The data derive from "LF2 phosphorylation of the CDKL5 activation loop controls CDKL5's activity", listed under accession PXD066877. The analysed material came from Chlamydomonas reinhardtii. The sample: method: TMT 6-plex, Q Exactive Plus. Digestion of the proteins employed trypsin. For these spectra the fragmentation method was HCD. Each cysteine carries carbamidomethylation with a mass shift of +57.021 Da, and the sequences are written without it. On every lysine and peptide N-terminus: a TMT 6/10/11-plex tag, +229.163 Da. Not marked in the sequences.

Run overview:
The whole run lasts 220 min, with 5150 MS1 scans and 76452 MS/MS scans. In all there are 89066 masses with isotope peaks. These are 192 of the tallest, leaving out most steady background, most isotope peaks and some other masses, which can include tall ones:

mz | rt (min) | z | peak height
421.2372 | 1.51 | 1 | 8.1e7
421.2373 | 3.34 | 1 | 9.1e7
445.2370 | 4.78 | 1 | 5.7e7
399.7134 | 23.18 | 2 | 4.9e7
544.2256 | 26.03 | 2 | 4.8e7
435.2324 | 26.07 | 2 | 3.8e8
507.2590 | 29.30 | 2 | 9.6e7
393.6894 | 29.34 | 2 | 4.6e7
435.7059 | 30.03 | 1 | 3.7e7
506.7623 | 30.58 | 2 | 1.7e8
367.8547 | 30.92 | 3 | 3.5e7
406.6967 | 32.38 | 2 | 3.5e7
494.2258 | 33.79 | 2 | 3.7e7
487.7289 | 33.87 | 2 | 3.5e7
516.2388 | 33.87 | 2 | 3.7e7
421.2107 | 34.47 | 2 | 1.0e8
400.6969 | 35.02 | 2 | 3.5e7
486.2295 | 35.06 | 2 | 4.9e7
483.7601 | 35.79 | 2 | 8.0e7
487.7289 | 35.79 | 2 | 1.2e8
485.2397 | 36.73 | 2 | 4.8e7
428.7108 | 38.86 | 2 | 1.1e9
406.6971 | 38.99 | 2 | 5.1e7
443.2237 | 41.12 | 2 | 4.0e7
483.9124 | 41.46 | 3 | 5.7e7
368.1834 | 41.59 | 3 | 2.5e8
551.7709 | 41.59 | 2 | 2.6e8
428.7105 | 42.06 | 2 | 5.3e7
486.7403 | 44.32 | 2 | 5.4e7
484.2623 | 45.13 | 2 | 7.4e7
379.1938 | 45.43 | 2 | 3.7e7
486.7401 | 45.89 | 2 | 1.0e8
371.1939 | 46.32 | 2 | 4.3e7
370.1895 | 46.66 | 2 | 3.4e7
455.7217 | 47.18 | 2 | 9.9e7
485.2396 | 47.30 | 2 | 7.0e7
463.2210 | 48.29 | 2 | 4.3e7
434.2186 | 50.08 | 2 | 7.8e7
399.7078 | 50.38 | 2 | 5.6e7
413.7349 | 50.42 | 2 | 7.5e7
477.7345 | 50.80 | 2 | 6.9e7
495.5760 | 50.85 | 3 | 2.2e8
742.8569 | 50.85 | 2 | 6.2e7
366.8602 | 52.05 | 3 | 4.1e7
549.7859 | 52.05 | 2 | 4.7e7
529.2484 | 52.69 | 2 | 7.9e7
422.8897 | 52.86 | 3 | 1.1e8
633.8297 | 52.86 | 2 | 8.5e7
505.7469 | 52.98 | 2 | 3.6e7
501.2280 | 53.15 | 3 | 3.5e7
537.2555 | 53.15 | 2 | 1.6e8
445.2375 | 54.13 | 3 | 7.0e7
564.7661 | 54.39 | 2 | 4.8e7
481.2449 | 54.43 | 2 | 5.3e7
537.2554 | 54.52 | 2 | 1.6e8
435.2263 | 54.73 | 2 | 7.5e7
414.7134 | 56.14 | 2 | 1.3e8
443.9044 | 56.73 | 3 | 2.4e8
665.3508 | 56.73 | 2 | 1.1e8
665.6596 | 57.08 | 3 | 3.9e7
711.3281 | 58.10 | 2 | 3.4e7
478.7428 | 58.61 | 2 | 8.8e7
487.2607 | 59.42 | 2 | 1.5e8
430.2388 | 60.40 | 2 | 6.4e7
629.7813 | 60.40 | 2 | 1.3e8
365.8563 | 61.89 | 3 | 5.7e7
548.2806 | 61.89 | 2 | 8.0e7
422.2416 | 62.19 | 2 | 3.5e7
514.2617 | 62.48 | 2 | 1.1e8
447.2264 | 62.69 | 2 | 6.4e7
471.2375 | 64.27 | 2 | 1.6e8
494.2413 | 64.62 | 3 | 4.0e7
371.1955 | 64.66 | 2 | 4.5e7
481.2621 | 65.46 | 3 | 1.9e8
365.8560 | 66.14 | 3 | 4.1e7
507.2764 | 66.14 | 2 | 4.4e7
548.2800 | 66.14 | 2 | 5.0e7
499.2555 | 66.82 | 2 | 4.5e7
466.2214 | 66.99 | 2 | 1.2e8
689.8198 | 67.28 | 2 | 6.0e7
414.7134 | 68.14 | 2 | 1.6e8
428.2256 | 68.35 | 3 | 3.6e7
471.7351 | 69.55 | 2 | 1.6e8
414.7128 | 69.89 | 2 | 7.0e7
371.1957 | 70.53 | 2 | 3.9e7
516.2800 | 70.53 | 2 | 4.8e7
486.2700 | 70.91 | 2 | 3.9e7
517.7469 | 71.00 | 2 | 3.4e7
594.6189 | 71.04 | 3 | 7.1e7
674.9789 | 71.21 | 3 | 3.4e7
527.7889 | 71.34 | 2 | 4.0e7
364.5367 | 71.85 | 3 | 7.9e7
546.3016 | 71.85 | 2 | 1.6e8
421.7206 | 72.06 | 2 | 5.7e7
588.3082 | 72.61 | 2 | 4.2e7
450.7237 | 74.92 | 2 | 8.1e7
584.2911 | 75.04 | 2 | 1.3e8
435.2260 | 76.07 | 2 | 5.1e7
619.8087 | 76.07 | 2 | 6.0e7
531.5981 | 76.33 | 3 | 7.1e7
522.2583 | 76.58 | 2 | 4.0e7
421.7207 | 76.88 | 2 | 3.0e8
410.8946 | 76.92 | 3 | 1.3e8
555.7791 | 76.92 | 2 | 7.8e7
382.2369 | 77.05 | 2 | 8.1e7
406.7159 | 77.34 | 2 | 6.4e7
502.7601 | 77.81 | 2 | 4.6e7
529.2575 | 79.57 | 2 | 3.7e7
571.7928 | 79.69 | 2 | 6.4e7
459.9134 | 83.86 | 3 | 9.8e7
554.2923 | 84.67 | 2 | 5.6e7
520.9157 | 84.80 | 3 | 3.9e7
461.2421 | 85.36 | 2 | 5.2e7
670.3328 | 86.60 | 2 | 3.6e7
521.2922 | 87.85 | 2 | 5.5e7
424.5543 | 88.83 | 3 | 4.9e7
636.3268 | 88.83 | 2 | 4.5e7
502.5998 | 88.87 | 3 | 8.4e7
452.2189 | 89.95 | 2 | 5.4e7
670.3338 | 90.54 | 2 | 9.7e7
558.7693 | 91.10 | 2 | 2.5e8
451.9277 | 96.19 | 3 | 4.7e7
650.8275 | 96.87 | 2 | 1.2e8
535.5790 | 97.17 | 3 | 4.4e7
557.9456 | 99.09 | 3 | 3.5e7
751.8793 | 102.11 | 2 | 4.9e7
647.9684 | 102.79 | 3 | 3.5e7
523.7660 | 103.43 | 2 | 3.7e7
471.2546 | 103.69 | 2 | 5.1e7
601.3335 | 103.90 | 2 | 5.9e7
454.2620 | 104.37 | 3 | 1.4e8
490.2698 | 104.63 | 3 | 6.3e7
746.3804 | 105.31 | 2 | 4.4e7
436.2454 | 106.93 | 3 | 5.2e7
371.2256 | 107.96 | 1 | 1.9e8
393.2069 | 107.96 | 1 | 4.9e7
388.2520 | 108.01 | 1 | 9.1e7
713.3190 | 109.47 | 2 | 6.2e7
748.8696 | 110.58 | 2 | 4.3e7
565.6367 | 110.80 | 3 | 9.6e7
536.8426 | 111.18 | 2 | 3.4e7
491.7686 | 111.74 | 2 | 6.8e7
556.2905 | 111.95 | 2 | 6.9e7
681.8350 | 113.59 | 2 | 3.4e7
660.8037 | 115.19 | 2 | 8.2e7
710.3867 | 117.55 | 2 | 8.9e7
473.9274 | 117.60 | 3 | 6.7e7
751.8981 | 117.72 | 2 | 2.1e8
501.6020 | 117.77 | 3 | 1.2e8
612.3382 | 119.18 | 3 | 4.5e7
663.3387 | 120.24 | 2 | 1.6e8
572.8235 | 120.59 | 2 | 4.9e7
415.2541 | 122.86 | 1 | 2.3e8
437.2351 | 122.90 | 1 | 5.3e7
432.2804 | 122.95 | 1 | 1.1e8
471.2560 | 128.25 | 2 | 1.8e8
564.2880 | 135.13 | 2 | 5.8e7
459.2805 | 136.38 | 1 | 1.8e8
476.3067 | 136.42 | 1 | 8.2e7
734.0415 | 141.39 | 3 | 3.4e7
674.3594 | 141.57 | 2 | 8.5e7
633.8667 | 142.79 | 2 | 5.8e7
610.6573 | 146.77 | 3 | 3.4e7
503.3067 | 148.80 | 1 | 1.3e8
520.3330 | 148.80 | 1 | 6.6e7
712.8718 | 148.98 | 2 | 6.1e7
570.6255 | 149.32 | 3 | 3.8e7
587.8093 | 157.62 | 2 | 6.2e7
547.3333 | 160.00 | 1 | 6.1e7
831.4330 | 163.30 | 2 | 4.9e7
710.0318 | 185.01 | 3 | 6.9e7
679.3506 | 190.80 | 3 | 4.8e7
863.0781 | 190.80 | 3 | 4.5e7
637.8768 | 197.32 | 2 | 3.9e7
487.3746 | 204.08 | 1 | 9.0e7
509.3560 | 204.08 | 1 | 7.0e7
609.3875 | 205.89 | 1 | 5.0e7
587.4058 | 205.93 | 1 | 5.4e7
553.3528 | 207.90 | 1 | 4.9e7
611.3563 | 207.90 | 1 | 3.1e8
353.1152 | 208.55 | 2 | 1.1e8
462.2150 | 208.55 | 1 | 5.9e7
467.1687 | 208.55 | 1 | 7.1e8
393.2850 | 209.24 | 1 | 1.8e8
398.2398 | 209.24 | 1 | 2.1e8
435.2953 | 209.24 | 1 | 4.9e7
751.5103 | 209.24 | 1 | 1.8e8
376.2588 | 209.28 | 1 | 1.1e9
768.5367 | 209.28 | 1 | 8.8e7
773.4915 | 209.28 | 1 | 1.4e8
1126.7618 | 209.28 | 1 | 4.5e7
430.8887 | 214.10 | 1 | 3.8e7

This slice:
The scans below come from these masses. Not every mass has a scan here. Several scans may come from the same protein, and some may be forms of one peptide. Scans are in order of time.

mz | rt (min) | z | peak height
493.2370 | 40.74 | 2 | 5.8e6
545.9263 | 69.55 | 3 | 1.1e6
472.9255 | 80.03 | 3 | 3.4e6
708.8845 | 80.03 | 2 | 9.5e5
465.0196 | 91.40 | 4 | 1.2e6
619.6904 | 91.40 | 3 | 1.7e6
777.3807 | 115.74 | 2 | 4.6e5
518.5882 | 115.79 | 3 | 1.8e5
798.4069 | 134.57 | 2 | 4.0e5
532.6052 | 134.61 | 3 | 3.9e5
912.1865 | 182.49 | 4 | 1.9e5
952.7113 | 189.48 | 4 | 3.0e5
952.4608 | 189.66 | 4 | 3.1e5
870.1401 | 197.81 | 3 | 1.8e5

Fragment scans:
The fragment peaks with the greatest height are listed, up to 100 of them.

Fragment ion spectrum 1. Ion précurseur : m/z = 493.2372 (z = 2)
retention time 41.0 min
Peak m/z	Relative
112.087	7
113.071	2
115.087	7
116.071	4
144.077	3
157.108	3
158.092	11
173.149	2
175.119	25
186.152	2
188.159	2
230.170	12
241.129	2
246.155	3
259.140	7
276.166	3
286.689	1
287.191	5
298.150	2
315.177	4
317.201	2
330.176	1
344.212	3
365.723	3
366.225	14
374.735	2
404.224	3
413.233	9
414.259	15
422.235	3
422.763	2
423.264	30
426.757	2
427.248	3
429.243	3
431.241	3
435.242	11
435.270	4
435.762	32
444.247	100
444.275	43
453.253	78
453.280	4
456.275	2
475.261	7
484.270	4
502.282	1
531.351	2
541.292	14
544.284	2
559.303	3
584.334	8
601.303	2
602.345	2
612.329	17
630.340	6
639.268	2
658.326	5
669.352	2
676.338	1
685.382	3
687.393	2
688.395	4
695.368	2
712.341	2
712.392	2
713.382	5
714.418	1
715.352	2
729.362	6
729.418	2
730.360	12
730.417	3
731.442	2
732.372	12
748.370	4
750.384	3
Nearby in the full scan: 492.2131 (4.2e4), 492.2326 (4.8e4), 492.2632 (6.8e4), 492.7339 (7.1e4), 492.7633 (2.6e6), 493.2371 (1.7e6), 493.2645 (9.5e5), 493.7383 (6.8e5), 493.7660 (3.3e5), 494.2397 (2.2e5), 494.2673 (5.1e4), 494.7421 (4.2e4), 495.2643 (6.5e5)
Assigned peaks:
175.119  y1 +R
276.166  y2 +T
404.224  y4 +GA
475.261  y5 +A
287.191  b1 +G
344.212  b2 +G
639.268  b5 +S(+79.97)AG
157.108  y1-H2O
158.092  y1-NH3
259.140  y2-NH3
330.176  y3-NH3
544.284  y6-H3PO4
601.303  y7-H3PO4
413.233  b3-H3PO4
484.270  b4-H3PO4
541.292  b5-H3PO4
612.329  b6-H3PO4
713.382  b7-H3PO4
444.247  prec-H3PO4^2+
112.087  imm(R-NH3)
230.170  intact tag
Proposed sequence: GGS(+79.97)AGATR (confident)
Source protein: Uncharacterized protein (CHLRE_16g682850v5, A0A2K3CUY1)

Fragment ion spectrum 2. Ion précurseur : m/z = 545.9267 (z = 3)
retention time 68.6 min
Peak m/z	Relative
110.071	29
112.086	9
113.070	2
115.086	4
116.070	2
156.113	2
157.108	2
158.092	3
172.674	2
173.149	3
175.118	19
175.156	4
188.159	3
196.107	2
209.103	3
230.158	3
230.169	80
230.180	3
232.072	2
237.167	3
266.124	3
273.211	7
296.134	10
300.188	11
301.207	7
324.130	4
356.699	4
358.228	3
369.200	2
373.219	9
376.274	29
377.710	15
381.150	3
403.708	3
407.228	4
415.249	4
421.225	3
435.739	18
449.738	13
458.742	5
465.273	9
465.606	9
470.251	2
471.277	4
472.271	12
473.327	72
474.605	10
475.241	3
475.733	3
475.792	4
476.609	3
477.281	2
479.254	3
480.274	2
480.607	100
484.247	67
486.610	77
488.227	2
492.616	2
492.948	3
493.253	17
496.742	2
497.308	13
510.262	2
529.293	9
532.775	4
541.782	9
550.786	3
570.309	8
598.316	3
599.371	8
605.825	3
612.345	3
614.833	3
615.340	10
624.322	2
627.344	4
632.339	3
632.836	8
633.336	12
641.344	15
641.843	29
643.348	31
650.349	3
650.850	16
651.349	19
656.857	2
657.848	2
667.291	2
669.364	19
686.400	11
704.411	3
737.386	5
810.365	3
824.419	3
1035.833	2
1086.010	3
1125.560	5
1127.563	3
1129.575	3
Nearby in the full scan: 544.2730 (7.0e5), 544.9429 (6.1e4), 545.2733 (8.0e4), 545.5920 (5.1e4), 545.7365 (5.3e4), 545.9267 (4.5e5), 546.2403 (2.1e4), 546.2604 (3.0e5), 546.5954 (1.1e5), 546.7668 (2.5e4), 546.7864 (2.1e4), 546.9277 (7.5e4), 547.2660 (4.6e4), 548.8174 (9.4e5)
Assigned peaks:
376.274  y1 +K
473.327  y2 +P
237.167  y2^2+
301.207  b1 +A
358.228  b2 +G
415.249  b3 +G
472.271  b4 +G
529.293  b5 +G
599.371  y4-H3PO4
300.188  y4-H3PO4^2+
686.400  y5-H3PO4
598.316  b6-H3PO4
377.710  b7-H3PO4^2+
421.225  b8-H3PO4^2+
449.738  b9-H3PO4^2+
273.211  a1
112.086  imm(R-NH3)
230.169  intact tag
Proposed sequence: AGGGGS(+79.97)RSGS(+79.97)PK (probable)
Source protein: Uncharacterized protein (CHLRE_16g682850v5, A0A2K3CUY1)

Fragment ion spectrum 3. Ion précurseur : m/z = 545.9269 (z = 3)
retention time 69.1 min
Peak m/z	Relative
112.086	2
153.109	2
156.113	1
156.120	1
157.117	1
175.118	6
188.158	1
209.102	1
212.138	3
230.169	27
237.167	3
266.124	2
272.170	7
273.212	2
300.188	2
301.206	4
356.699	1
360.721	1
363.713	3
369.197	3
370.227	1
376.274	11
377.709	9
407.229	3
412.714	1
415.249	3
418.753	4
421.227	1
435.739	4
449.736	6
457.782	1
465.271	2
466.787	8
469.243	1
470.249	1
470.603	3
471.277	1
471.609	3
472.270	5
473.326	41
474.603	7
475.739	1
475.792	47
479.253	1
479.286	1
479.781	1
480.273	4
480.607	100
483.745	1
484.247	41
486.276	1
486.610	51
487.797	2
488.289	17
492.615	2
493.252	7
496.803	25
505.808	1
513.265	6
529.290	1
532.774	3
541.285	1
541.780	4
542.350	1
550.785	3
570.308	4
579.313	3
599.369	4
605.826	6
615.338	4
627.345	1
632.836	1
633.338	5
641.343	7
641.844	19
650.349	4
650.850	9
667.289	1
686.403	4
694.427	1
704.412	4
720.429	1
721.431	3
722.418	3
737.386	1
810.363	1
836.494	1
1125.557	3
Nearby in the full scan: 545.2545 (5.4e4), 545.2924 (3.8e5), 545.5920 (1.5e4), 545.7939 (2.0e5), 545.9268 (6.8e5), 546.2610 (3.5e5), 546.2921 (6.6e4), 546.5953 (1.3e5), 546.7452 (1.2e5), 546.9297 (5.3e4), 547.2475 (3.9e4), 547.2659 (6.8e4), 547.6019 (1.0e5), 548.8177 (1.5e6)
The same precursor as scan 2. The peaks in common include that scan's b1, b3, b4, b5, y1, y2 and y2^2+.
Assigned peaks:
376.274  y1 +K
473.326  y2 +P
237.167  y2^2+
301.206  b1 +A
415.249  b3 +GG
472.270  b4 +G
529.290  b5 +G
542.350  y3-H3PO4
599.369  y4-H3PO4
300.188  y4-H3PO4^2+
686.403  y5-H3PO4
377.709  b7-H3PO4^2+
421.227  b8-H3PO4^2+
449.736  b9-H3PO4^2+
273.212  a1
513.265  prec-H3PO4^3+
112.086  imm(R-NH3)
230.169  intact tag
Proposed sequence: AGGGGS(+79.97)RSGS(+79.97)PK (probable)
Source protein: Uncharacterized protein (CHLRE_16g682850v5, A0A2K3CUY1)

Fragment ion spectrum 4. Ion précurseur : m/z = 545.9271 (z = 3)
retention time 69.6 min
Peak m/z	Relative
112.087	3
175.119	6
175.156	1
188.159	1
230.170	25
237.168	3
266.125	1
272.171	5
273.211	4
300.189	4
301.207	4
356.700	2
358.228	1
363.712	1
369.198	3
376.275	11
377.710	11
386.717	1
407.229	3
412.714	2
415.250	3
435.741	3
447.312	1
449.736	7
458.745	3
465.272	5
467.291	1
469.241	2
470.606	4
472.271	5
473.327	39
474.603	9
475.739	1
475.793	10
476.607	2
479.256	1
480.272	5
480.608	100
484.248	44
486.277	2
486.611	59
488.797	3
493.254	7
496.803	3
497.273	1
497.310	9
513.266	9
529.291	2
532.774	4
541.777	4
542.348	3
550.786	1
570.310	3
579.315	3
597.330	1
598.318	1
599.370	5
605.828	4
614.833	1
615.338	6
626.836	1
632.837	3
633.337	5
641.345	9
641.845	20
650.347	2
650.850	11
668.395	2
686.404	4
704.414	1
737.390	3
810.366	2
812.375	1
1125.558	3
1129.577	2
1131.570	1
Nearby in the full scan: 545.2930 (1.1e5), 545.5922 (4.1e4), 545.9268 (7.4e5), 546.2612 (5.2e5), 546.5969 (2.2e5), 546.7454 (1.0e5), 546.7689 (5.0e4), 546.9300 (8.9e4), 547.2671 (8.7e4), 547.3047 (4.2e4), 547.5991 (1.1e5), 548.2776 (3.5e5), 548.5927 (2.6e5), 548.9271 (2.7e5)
The same precursor as scan 3. Shared peaks include scan 3's b1, b3, b4, b5, y1, y2 and y2^2+.
Assigned peaks:
376.275  y1 +K
473.327  y2 +P
237.168  y2^2+
301.207  b1 +A
358.228  b2 +G
415.250  b3 +G
472.271  b4 +G
529.291  b5 +G
542.348  y3-H3PO4
599.370  y4-H3PO4
300.189  y4-H3PO4^2+
686.404  y5-H3PO4
598.318  b6-H3PO4
377.710  b7-H3PO4^2+
449.736  b9-H3PO4^2+
273.211  a1
513.266  prec-H3PO4^3+
112.087  imm(R-NH3)
230.170  intact tag
Proposed sequence: AGGGGS(+79.97)RSGS(+79.97)PK (probable); AGGGGSRS(+79.97)GS(+79.97)PK (unlikely)
The site of the modification is ambiguous.
Source protein: Uncharacterized protein (CHLRE_16g682850v5, A0A2K3CUY1)

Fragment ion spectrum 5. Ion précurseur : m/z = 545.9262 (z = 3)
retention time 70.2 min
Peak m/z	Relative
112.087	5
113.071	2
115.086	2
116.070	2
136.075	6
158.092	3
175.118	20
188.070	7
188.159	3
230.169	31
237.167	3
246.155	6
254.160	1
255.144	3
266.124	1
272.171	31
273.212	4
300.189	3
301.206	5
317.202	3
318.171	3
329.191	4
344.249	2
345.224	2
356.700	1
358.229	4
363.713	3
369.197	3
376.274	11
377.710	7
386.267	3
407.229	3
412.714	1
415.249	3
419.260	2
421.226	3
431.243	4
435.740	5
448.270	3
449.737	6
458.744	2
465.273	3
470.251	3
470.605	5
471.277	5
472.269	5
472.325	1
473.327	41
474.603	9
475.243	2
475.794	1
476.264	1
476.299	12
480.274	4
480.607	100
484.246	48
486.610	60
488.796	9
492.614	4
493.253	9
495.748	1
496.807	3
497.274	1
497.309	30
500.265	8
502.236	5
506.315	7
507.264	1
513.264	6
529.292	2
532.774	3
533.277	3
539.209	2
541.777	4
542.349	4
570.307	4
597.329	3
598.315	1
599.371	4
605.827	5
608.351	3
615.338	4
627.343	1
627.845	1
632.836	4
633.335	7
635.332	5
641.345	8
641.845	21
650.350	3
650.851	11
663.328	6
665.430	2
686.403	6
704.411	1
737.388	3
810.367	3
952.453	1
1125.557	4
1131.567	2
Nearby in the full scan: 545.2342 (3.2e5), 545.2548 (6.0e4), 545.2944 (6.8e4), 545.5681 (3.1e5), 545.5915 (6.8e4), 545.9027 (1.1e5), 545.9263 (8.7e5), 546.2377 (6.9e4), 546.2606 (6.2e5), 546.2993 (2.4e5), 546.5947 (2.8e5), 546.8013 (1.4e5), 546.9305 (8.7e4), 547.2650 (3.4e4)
The same precursor as scan 2, but 2 min later. Shared peaks include that scan's b1, b2, b3, b4, b5, y1, y2 and y2^2+.
Assigned peaks:
376.274  y1 +K
473.327  y2 +P
237.167  y2^2+
301.206  b1 +A
358.229  b2 +G
415.249  b3 +G
472.269  b4 +G
529.292  b5 +G
542.349  y3-H3PO4
599.371  y4-H3PO4
300.189  y4-H3PO4^2+
686.403  y5-H3PO4
598.315  b6-H3PO4
377.710  b7-H3PO4^2+
421.226  b8-H3PO4^2+
449.737  b9-H3PO4^2+
273.212  a1
513.264  prec-H3PO4^3+
112.087  imm(R-NH3)
230.169  intact tag
Proposed sequence: AGGGGS(+79.97)RSGS(+79.97)PK (confident)
Source protein: Uncharacterized protein (CHLRE_16g682850v5, A0A2K3CUY1)

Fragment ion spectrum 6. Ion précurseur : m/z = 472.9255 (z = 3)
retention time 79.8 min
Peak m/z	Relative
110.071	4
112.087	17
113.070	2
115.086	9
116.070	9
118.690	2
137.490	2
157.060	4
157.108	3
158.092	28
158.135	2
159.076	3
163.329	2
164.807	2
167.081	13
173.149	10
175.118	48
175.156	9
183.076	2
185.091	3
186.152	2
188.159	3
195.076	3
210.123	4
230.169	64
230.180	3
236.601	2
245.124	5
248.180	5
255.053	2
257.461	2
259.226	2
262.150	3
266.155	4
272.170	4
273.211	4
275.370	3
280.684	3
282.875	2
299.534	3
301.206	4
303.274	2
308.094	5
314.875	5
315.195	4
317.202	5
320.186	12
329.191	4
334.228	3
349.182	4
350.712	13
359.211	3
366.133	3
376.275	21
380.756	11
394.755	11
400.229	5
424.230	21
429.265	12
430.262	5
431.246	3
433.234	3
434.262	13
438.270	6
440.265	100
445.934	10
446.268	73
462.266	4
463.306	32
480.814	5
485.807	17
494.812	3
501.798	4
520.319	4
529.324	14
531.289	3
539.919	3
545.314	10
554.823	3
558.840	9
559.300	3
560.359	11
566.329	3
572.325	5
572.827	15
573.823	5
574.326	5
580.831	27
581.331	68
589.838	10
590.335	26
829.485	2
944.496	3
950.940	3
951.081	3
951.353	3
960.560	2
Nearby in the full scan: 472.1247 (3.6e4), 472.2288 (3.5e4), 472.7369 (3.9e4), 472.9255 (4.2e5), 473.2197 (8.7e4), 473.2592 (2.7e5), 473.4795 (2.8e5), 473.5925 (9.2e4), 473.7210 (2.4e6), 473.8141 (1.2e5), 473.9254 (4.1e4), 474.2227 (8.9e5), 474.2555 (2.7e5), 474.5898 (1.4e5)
Assigned peaks:
175.118  y1 +R
262.150  y2 +S
349.182  y3 +S
462.266  y4 +L
317.202  b1 +S
431.246  b2 +N
394.755  b3^2+ +K
157.108  y1-H2O
158.092  y1-NH3
245.124  y2-NH3
531.289  y5-H3PO4
501.798  y7-H3PO4^2+
429.265  b4-H3PO4^2+
485.807  b5-H3PO4^2+
529.324  b6-H3PO4^2+
440.265  prec-H3PO4^3+
112.087  imm(R-NH3)
230.169  intact tag
Proposed sequence: SNKS(+79.97)LSSR (confident)
Source protein: Uncharacterized protein (CHLRE_16g682850v5, A0A2K3CUY1)

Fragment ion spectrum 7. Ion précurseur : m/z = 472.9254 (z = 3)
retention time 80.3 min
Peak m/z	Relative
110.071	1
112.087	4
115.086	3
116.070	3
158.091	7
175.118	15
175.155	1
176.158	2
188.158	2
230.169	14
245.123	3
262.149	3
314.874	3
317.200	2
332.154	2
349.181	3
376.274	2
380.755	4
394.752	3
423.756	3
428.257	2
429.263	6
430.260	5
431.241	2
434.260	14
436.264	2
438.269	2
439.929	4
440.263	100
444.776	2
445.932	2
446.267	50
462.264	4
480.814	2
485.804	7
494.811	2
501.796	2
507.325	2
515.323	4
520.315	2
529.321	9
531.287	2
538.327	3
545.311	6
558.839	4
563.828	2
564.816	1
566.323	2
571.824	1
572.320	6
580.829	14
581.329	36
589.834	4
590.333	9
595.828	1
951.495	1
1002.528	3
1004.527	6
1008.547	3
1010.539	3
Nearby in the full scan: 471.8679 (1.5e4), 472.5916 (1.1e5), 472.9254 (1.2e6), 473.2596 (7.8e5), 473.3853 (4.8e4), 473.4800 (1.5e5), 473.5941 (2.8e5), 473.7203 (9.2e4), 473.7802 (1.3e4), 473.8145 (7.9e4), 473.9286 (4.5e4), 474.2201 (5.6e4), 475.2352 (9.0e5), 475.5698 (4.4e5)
The same precursor as scan 6. The peaks in common include that scan's b1, b2, b3^2+, y1, y2, y3 and y4.
Assigned peaks:
175.118  y1 +R
262.149  y2 +S
349.181  y3 +S
462.264  y4 +L
317.200  b1 +S
431.241  b2 +N
394.752  b3^2+ +K
158.091  y1-NH3
245.123  y2-NH3
332.154  y3-NH3
531.287  y5-H3PO4
444.776  y6-H3PO4^2+
501.796  y7-H3PO4^2+
429.263  b4-H3PO4^2+
485.804  b5-H3PO4^2+
529.321  b6-H3PO4^2+
440.263  prec-H3PO4^3+
112.087  imm(R-NH3)
230.169  intact tag
Proposed sequence: SNKS(+79.97)LSSR (confident)
Source protein: Uncharacterized protein (CHLRE_16g682850v5, A0A2K3CUY1)

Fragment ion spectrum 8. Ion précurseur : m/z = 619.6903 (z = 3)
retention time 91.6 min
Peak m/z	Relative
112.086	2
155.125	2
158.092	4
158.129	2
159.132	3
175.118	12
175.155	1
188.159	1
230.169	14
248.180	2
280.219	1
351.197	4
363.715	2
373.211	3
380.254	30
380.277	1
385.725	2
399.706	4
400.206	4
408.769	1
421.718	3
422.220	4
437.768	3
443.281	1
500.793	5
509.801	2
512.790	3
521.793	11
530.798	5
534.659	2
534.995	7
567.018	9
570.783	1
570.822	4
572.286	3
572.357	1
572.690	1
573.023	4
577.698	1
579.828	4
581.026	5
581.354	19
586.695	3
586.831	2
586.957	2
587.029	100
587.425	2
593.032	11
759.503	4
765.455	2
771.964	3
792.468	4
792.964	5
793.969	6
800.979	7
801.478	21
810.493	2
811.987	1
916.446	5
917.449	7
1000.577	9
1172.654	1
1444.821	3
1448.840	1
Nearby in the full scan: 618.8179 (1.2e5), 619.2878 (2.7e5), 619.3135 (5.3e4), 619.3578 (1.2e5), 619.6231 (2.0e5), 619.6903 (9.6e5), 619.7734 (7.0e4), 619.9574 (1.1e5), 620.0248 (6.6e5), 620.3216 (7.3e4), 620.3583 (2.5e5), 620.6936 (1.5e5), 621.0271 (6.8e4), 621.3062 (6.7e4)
Assigned peaks:
175.118  y1 +R
759.503  y4 +INK
380.254  y4^2+
437.768  y5^2+ +D
587.425  b1 +K
408.769  b3^2+ +TQ
158.092  y1-NH3
1172.654  y8-H3PO4
586.831  y8-H3PO4^2+
443.281  b4-H3PO4^2+
1000.577  b5-H3PO4
500.793  b5-H3PO4^2+
587.029  prec-H3PO4^3+
112.086  imm(R-NH3)
230.169  intact tag
Proposed sequence: KTQS(+79.97)DINKR (probable)
Source protein: Uncharacterized protein (CHLRE_16g682850v5, A0A2K3CUY1)

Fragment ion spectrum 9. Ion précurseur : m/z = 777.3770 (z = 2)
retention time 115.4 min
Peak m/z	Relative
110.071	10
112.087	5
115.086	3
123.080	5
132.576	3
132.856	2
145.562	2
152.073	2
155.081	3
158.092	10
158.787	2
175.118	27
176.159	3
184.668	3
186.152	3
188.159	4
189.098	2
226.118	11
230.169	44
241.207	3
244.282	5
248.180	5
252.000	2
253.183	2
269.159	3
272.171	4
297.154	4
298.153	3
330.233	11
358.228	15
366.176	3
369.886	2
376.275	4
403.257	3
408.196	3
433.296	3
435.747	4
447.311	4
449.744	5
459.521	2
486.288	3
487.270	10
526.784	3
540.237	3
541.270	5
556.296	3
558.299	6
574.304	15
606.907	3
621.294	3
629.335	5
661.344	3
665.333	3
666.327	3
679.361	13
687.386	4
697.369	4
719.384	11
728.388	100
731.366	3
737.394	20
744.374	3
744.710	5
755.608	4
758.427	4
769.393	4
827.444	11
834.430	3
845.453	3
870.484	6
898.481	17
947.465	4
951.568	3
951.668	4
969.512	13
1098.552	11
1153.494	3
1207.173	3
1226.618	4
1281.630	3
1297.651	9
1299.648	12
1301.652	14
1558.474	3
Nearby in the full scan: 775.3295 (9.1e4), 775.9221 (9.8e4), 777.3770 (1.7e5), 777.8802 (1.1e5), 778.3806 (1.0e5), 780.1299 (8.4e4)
Assigned peaks:
175.118  y1 +R
558.299  y6
629.335  y7 +A
358.228  b1 +Q
487.270  b2 +E
574.304  b3 +S
687.386  b4 +L
758.427  b5 +A
158.092  y1-NH3
541.270  y6-NH3
769.393  y9-H3PO4
969.512  y11-H3PO4
1098.552  y12-H3PO4
556.296  b3-H2O
827.444  b6-H3PO4
898.481  b7-H3PO4
330.233  a1
728.388  prec-H3PO4^2+
155.081  int(PG)
226.118  int(APG)
297.154  int(APGA)
112.087  imm(R-NH3)
230.169  intact tag
Proposed sequence: QESLAS(+79.97)APGAASR (confident)
Source protein: Uncharacterized protein (CHLRE_16g682850v5, A0A2K3CUY1)

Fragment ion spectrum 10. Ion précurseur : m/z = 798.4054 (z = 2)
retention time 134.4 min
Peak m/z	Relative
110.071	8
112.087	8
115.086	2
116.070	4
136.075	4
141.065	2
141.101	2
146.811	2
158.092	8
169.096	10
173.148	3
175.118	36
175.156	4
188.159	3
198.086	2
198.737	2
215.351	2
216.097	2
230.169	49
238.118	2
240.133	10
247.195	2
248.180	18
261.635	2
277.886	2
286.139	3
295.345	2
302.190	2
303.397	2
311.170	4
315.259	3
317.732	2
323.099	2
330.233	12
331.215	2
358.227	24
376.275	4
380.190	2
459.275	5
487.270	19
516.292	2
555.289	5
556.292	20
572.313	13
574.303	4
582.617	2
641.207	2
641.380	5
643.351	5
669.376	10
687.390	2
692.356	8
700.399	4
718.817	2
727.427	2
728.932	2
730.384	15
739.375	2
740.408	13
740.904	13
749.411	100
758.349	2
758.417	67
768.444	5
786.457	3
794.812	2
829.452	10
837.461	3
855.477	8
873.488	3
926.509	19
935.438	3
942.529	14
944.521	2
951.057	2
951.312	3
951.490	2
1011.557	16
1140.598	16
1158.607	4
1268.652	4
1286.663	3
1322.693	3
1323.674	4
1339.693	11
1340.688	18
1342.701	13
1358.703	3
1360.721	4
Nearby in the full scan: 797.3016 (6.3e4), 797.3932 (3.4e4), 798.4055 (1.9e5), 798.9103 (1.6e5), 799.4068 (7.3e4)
Assigned peaks:
175.118  y1 +R
572.313  y6
643.351  y7 +A
730.384  y8 +S
829.452  y9 +V
942.529  y10 +L
358.227  b1 +Q
487.270  b2 +E
158.092  y1-NH3
555.289  y6-NH3
1011.557  y11-H3PO4
1140.598  y12-H3PO4
556.292  b3-H3PO4
669.376  b4-H3PO4
768.444  b5-H3PO4
855.477  b6-H3PO4
935.438  b6-H2O
926.509  b7-H3PO4
330.233  a1
459.275  a2
749.411  prec-H3PO4^2+
141.101  int(AP-CO)
169.096  int(AP)
240.133  int(APA)
311.170  int(APAA)
112.087  imm(R-NH3)
230.169  intact tag
Proposed sequence: QES(+79.97)LVSAPAAASR (confident)
Source protein: Uncharacterized protein (CHLRE_16g682850v5, A0A2K3CUY1)

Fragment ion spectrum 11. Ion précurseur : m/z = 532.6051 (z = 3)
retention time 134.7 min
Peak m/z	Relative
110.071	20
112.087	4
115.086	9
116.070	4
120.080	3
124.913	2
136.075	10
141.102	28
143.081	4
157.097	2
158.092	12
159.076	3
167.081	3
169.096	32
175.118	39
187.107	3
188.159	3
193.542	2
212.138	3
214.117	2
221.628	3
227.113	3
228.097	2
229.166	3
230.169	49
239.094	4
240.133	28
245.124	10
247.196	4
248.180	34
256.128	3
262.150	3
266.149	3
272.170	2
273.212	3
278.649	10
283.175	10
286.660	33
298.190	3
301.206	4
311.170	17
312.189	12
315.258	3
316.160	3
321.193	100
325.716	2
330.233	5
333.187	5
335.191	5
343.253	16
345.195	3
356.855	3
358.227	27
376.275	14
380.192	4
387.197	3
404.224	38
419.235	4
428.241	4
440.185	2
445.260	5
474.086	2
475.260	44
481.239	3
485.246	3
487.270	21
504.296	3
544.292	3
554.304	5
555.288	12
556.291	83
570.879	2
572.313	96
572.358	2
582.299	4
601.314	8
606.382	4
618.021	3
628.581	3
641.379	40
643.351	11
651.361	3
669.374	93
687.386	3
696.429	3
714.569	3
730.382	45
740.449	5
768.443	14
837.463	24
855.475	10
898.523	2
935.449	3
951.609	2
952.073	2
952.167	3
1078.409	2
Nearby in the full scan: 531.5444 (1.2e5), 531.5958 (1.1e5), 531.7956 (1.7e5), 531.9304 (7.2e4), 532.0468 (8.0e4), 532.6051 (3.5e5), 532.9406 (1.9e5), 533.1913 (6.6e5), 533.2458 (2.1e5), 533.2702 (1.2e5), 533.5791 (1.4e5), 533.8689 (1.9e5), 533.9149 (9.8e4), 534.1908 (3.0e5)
Same neutral mass as scan 10, in a different charge state and at about the same time. Shared peaks include scan 10's b1, b2, y1, y6, y7 and y8.
Assigned peaks:
175.118  y1 +R
262.150  y2 +S
333.187  y3 +A
404.224  y4 +A
475.260  y5 +A
572.313  y6 +P
286.660  y6^2+
643.351  y7 +A
730.382  y8 +S
358.227  b1 +Q
487.270  b2 +E
158.092  y1-NH3
245.124  y2-NH3
316.160  y3-NH3
387.197  y4-NH3
554.304  y6-H2O
555.288  y6-NH3
556.291  b3-H3PO4
669.374  b4-H3PO4
768.443  b5-H3PO4
855.475  b6-H3PO4
330.233  a1
115.086  int(AA-CO)
141.102  int(AP-CO)
143.081  int(AA)
159.076  int(SA)
169.096  int(AP)
187.107  int(VS)
214.117  int(AAA)
240.133  int(APA)
256.128  int(SAP)
311.170  int(APAA)
112.087  imm(R-NH3)
230.169  intact tag
Proposed sequence: QES(+79.97)LVSAPAAASR (confident)
Source protein: Uncharacterized protein (CHLRE_16g682850v5, A0A2K3CUY1)

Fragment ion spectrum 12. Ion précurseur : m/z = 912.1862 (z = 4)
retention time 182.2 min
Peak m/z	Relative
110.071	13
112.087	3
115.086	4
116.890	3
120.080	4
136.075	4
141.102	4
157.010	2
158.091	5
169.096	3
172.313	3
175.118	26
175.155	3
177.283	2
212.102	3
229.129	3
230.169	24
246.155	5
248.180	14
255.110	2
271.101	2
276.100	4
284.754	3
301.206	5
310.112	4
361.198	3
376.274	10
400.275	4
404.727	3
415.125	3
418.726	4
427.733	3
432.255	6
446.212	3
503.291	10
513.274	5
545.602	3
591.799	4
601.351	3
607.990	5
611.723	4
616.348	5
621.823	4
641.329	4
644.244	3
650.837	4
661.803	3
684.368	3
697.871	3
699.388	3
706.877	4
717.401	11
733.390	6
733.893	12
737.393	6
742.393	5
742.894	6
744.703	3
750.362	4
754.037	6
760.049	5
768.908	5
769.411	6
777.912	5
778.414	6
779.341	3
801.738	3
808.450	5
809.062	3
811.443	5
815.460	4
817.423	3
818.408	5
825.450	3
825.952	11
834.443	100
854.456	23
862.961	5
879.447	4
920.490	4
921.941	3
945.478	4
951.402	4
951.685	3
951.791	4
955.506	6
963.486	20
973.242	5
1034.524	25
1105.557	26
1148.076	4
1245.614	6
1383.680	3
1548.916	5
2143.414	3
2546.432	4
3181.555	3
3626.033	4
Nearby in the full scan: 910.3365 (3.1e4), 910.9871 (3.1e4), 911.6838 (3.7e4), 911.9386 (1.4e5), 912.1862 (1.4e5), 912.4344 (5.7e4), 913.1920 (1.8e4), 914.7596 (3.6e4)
Assigned peaks:
175.118  y1 +R
246.155  y2 +A
432.255  y4 +SV
503.291  y5 +A
737.393  y7 +SF
834.443  y8 +P
963.486  y9 +E
1034.524  y10 +A
1105.557  y11 +A
301.206  b1 +A
400.275  b2 +V
616.348  b4 +SE
717.401  b5 +T
854.456  b6 +H
427.733  b6^2+
621.823  b10^2+
706.877  b12^2+ +GL
742.393  b13^2+ +A
777.912  b14^2+ +A
862.961  b16^2+ +LG
955.506  b19^2+ +GGA
158.091  y1-NH3
229.129  y2-NH3
817.423  y8-NH3
945.478  y9-H2O
1245.614  y13-CH4SO
951.402  y20-H2O^2+
699.388  b5-H2O
418.726  b6-H2O^2+
641.329  b11-H2O^2+
697.871  b12-H2O^2+
733.390  b13-H2O^2+
768.908  b14-H2O^2+
825.450  b15-H2O^2+
276.100  int(GM(+15.99)A)
446.212  int(PPGHG)
110.071  imm(H)
112.087  imm(R-NH3)
120.080  imm(F)
230.169  intact tag
733.893  b13-H2O^2+ iso1
742.894  b13^2+ iso1
769.411  b14-H2O^2+ iso1
778.414  b14^2+ iso1
825.952  b15-H2O^2+ iso1
Proposed sequence: AVSETHPPGHGLAALGGGAGSNS(+79.97)GM(+15.99)AAEPSFASVAR with an M+2 precursor (possible); AVSETHPPGHGLAALGGGAGS(+79.97)NSGM(+15.99)AAEPSFASVAR with an M+2 precursor (possible)
The site of the modification is ambiguous.
Source protein: Uncharacterized protein (CHLRE_16g682850v5, A0A2K3CUY1)

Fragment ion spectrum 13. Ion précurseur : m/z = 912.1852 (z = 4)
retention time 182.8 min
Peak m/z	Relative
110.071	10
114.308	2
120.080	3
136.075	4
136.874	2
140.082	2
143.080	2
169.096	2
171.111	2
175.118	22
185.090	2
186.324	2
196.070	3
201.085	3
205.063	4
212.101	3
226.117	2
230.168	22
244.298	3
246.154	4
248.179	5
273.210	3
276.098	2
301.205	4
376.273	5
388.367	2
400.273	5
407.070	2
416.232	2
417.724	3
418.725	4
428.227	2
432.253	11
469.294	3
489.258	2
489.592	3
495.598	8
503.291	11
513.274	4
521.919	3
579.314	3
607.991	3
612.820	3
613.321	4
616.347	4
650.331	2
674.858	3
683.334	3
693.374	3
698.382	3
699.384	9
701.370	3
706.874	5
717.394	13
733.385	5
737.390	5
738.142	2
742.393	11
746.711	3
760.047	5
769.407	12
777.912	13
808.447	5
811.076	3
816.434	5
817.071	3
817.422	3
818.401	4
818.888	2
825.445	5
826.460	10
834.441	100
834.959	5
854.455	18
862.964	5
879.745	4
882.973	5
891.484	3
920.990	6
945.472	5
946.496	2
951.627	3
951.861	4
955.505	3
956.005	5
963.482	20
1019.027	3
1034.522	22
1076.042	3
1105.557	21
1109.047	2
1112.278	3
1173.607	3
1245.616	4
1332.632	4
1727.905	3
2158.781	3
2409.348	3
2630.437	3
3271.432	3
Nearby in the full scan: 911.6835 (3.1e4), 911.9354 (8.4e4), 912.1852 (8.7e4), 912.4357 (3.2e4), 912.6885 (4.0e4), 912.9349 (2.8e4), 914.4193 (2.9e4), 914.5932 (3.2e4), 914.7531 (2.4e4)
Assigned peaks:
175.118  y1 +R
246.154  y2 +A
432.253  y4 +SV
503.291  y5 +A
737.390  y7 +SF
834.441  y8 +P
417.724  y8^2+
963.482  y9 +E
1034.522  y10 +A
1105.557  y11 +A
301.205  b1 +A
400.273  b2 +V
616.347  b4 +SE
717.394  b5 +T
854.455  b6 +H
650.331  b11^2+
706.874  b12^2+ +L
742.393  b13^2+ +A
777.912  b14^2+ +A
862.964  b16^2+ +LG
955.505  b19^2+ +GGA
816.434  y8-H2O
817.422  y8-NH3
945.472  y9-H2O
1245.616  y13-CH4SO
469.294  b3-H2O
699.384  b5-H2O
418.725  b6-H2O^2+
612.820  b10-H2O^2+
733.385  b13-H2O^2+
825.445  b15-H2O^2+
946.496  b19-H2O^2+
1076.042  b22-NH3^2+
273.210  a1
826.460  a6
143.080  int(AA)
171.111  int(GL)
185.090  int(PS)
201.085  int(AE)
205.063  int(GM(+15.99))
276.098  int(GM(+15.99)A)
110.071  imm(H)
120.080  imm(F)
230.168  intact tag
613.321  b10-H2O^2+ iso1
956.005  b19^2+ iso1
Proposed sequence: AVSETHPPGHGLAALGGGAGSNS(+79.97)GM(+15.99)AAEPSFASVAR with an M+2 precursor (possible); AVSETHPPGHGLAALGGGAGS(+79.97)NSGM(+15.99)AAEPSFASVAR with an M+2 precursor (possible); AVSETHPPGHGLAALGGGAGS(+79.97)N(+0.98)SGM(+15.99)AAEPSFASVAR with an M+1 precursor (unlikely)
Source protein: Uncharacterized protein (CHLRE_16g682850v5, A0A2K3CUY1)

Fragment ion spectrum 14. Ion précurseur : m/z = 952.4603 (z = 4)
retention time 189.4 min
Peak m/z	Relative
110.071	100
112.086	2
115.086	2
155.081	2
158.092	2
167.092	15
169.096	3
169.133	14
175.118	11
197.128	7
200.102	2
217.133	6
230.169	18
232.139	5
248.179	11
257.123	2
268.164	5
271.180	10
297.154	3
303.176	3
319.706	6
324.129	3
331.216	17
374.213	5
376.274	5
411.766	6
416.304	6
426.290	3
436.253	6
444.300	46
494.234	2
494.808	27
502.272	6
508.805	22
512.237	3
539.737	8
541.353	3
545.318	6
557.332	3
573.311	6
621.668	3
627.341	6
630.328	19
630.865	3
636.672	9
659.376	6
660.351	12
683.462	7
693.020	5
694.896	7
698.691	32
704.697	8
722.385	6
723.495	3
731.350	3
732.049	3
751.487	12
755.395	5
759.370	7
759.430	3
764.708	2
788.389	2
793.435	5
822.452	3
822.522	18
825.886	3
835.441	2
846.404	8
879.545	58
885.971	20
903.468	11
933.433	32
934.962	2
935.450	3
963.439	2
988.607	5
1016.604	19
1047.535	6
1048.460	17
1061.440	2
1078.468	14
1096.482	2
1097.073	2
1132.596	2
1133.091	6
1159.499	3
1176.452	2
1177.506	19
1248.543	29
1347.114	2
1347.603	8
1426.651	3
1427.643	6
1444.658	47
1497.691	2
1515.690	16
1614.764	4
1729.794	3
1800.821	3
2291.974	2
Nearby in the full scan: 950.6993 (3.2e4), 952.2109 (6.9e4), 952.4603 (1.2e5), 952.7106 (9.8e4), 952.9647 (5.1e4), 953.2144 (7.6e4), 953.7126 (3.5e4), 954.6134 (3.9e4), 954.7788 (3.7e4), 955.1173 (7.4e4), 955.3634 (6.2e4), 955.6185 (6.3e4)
Assigned peaks:
175.118  y1 +R
232.139  y2 +G
303.176  y3 +A
374.213  y4 +A
502.272  y5 +Q
573.311  y6 +A
630.328  y7 +G
759.370  y8 +E
846.404  y9 +S
933.433  y10 +S
1048.460  y11 +D
1177.506  y12 +E
1248.543  y13 +A
1347.603  y14 +V
1444.658  y15 +P
1515.690  y16 +A
1614.764  y17 +V
1729.794  y18 +D
1800.821  y19 +A
331.216  b1 +T
444.300  b2 +L
541.353  b3 +P
751.487  b5 +PL
822.522  b6 +A
879.545  b7 +G
1016.604  b8 +H
508.805  b8^2+
557.332  b9^2+ +P
630.865  b10^2+ +F
659.376  b11^2+ +G
694.896  b12^2+ +A
934.962  b16^2+
731.350  b19^3+ +HAD
158.092  y1-NH3
1159.499  y12-H2O
1426.651  y15-H2O
1427.643  y15-NH3
1497.691  y16-H2O
426.290  b2-H2O
793.435  b14-H3PO4^2+
885.971  b16-H3PO4^2+
1047.535  b19-H3PO4^2+
1097.073  b20-H3PO4^2+
1132.596  b21-H3PO4^2+
416.304  a2
723.495  a5
988.607  a8
169.096  int(AP)
169.133  int(PV-CO)
197.128  int(PV)
200.102  int(AQ)
257.123  int(GAQ)
268.164  int(VAP)
324.129  int(HAD)
436.253  int(PPLAG)
110.071  imm(H)
112.086  imm(R-NH3)
230.169  intact tag
1133.091  b21-H3PO4^2+ iso1
Proposed sequence: TLPPLAGHPFGAQS(+79.97)GQHADVAPVAEDSSEGAQAAGR with an M+1 precursor (confident)
Source protein: Uncharacterized protein (CHLRE_16g682850v5, A0A2K3CUY1)

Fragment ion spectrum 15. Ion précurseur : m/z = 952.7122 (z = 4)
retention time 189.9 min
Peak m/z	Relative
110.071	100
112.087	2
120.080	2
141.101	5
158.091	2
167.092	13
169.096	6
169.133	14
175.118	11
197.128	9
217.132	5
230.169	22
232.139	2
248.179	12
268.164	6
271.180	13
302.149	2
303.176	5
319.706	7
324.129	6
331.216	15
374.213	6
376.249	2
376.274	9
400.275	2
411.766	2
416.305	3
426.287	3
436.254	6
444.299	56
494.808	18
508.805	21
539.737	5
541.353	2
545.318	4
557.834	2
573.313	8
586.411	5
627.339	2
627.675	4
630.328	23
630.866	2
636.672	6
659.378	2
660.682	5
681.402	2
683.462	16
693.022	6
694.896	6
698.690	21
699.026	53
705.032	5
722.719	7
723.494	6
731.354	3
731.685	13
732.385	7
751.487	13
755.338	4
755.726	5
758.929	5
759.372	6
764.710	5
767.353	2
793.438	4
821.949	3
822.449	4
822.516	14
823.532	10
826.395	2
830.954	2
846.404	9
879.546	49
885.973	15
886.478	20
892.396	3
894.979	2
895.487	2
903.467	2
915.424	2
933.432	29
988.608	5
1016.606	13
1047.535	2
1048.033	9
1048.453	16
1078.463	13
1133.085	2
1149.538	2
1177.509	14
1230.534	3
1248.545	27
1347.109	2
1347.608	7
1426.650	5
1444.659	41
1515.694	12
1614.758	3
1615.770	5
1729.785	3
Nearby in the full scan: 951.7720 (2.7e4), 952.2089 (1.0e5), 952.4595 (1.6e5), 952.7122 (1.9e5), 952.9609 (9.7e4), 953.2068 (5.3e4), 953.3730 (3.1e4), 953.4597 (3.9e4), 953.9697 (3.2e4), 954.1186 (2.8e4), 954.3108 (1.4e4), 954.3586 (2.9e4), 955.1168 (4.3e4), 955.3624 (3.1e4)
Assigned peaks:
175.118  y1 +R
232.139  y2 +G
303.176  y3 +A
374.213  y4 +A
573.313  y6 +AQ
630.328  y7 +G
759.372  y8 +E
846.404  y9 +S
933.432  y10 +S
1048.453  y11 +D
1177.509  y12 +E
1248.545  y13 +A
1347.608  y14 +V
1444.659  y15 +P
1515.694  y16 +A
1614.758  y17 +V
1729.785  y18 +D
331.216  b1 +T
444.299  b2 +L
541.353  b3 +P
751.487  b5 +PL
822.516  b6 +A
879.546  b7 +G
1016.606  b8 +H
508.805  b8^2+
630.866  b10^2+ +PF
659.378  b11^2+ +G
694.896  b12^2+ +A
758.929  b13^2+ +Q
731.354  b19^3+
158.091  y1-NH3
915.424  y10-H2O
1230.534  y13-H2O
1426.650  y15-H2O
892.396  y19-NH3^2+
426.287  b2-H2O
793.438  b14-H3PO4^2+
821.949  b15-H3PO4^2+
885.973  b16-H3PO4^2+
1047.535  b19-H3PO4^2+
416.305  a2
723.494  a5
988.608  a8
141.101  int(AP-CO)
169.096  int(AP)
169.133  int(PV-CO)
197.128  int(PV)
268.164  int(VAP)
302.149  int(PFG)
324.129  int(HAD)
436.254  int(PPLAG)
110.071  imm(H)
112.087  imm(R-NH3)
120.080  imm(F)
230.169  intact tag
731.685  b19^3+ iso1
822.449  b15-H3PO4^2+ iso1
886.478  b16-H3PO4^2+ iso1
1048.033  b19-H3PO4^2+ iso1
1615.770  y17 iso1
Proposed sequence: TLPPLAGHPFGAQS(+79.97)GQHADVAPVAEDSSEGAQAAGR with an M+2 precursor (confident)
Source protein: Uncharacterized protein (CHLRE_16g682850v5, A0A2K3CUY1)

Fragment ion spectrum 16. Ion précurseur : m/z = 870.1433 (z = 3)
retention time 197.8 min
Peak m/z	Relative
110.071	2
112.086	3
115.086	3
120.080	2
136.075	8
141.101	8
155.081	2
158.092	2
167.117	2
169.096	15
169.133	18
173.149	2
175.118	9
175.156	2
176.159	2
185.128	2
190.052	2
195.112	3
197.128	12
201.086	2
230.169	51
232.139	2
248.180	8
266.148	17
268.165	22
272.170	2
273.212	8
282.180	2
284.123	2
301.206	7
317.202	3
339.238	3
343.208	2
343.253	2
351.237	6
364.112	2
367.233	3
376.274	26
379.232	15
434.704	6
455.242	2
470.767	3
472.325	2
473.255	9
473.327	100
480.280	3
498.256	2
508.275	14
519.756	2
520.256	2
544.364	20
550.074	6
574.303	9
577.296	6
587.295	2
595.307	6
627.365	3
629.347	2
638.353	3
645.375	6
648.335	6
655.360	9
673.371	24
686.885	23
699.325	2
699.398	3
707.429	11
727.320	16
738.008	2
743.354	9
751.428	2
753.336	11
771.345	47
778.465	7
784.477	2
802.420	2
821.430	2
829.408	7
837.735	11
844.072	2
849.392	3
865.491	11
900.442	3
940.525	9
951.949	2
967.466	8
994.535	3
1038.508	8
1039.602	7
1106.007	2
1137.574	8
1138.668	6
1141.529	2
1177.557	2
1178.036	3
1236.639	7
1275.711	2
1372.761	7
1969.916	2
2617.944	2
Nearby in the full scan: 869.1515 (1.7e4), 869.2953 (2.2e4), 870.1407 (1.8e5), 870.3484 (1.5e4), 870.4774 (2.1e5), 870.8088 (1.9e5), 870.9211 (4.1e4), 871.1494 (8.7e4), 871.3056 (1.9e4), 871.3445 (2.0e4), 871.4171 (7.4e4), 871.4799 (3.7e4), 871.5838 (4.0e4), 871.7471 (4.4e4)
Assigned peaks:
376.274  y1 +K
473.327  y2 +P
544.364  y3 +A
707.429  y4 +Y
778.465  y5 +A
865.491  y6 +S
994.535  y7 +E
1275.711  y10 +PAL
638.353  y10^2+
1372.761  y11 +P
686.885  y11^2+
317.202  b1 +S
771.345  b5
967.466  b7 +PV
1038.508  b8 +A
1137.574  b9 +V
1236.639  b10 +V
473.255  b3-H3PO4
574.303  b4-H3PO4
673.371  b5-H3PO4
753.336  b5-H2O
940.525  b8-H3PO4
1039.602  b9-H3PO4
1138.668  b10-H3PO4
743.354  a5
141.101  int(PA-CO)
167.117  int(PP-CO)
169.096  int(PA)
169.133  int(VP-CO)
185.128  int(AL)
195.112  int(PP)
197.128  int(VP)
266.148  int(PPA)
268.165  int(PVA)
282.180  int(PAL)
367.233  int(VPVA)
379.232  int(PPAL)
498.256  int(PALES)
508.275  int(PPALE)
595.307  int(PPALES)
136.075  imm(Y)
230.169  intact tag
Proposed sequence: SSS(+79.97)TVPVAVVPPALESAYAPK (likely); SS(+79.97)STVPVAVVPPALESAYAPK (unlikely); SSST(+79.97)VPVAVVPPALESAYAPK (unlikely)
The site of the modification is ambiguous.
Source protein: Uncharacterized protein (CHLRE_16g682850v5, A0A2K3CUY1)

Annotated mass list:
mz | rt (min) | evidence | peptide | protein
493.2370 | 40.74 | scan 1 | GGS(+79.97)AGATR | Uncharacterized protein (A0A2K3CUY1)
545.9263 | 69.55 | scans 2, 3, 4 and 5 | AGGGGS(+79.97)RSGS(+79.97)PK | Uncharacterized protein (A0A2K3CUY1)
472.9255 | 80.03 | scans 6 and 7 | SNKS(+79.97)LSSR | Uncharacterized protein (A0A2K3CUY1)
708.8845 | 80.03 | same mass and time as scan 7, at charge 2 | SNKS(+79.97)LSSR | Uncharacterized protein (A0A2K3CUY1)
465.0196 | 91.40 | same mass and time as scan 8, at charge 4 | KTQS(+79.97)DINKR | Uncharacterized protein (A0A2K3CUY1)
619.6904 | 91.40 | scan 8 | KTQS(+79.97)DINKR | Uncharacterized protein (A0A2K3CUY1)
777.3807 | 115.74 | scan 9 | QESLAS(+79.97)APGAASR | Uncharacterized protein (A0A2K3CUY1)
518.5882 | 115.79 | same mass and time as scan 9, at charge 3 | QESLAS(+79.97)APGAASR | Uncharacterized protein (A0A2K3CUY1)
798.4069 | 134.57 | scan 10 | QES(+79.97)LVSAPAAASR | Uncharacterized protein (A0A2K3CUY1)
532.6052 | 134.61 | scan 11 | QES(+79.97)LVSAPAAASR | Uncharacterized protein (A0A2K3CUY1)
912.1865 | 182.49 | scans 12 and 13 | AVSETHPPGHGLAALGGGAGSNS(+79.97)GM(+15.99)AAEPSFASVAR with an M+2 precursor (site uncertain) | Uncharacterized protein (A0A2K3CUY1)
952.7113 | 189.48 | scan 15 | TLPPLAGHPFGAQS(+79.97)GQHADVAPVAEDSSEGAQAAGR with an M+2 precursor | Uncharacterized protein (A0A2K3CUY1)
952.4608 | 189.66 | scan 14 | TLPPLAGHPFGAQS(+79.97)GQHADVAPVAEDSSEGAQAAGR with an M+1 precursor | Uncharacterized protein (A0A2K3CUY1)
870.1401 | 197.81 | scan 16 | SSS(+79.97)TVPVAVVPPALESAYAPK (site uncertain) | Uncharacterized protein (A0A2K3CUY1)

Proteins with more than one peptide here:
- Scans 1, 2, 3, 4, 5, 6, 7, 8, 9, 10, 11, 12, 13, 14, 15 and 16: 9 peptides of Uncharacterized protein (CHLRE_16g682850v5, A0A2K3CUY1). These scans cover residues 8-16, 70-77, 222-229, 270-353, 358-378 and 472-497 of its 864 residues.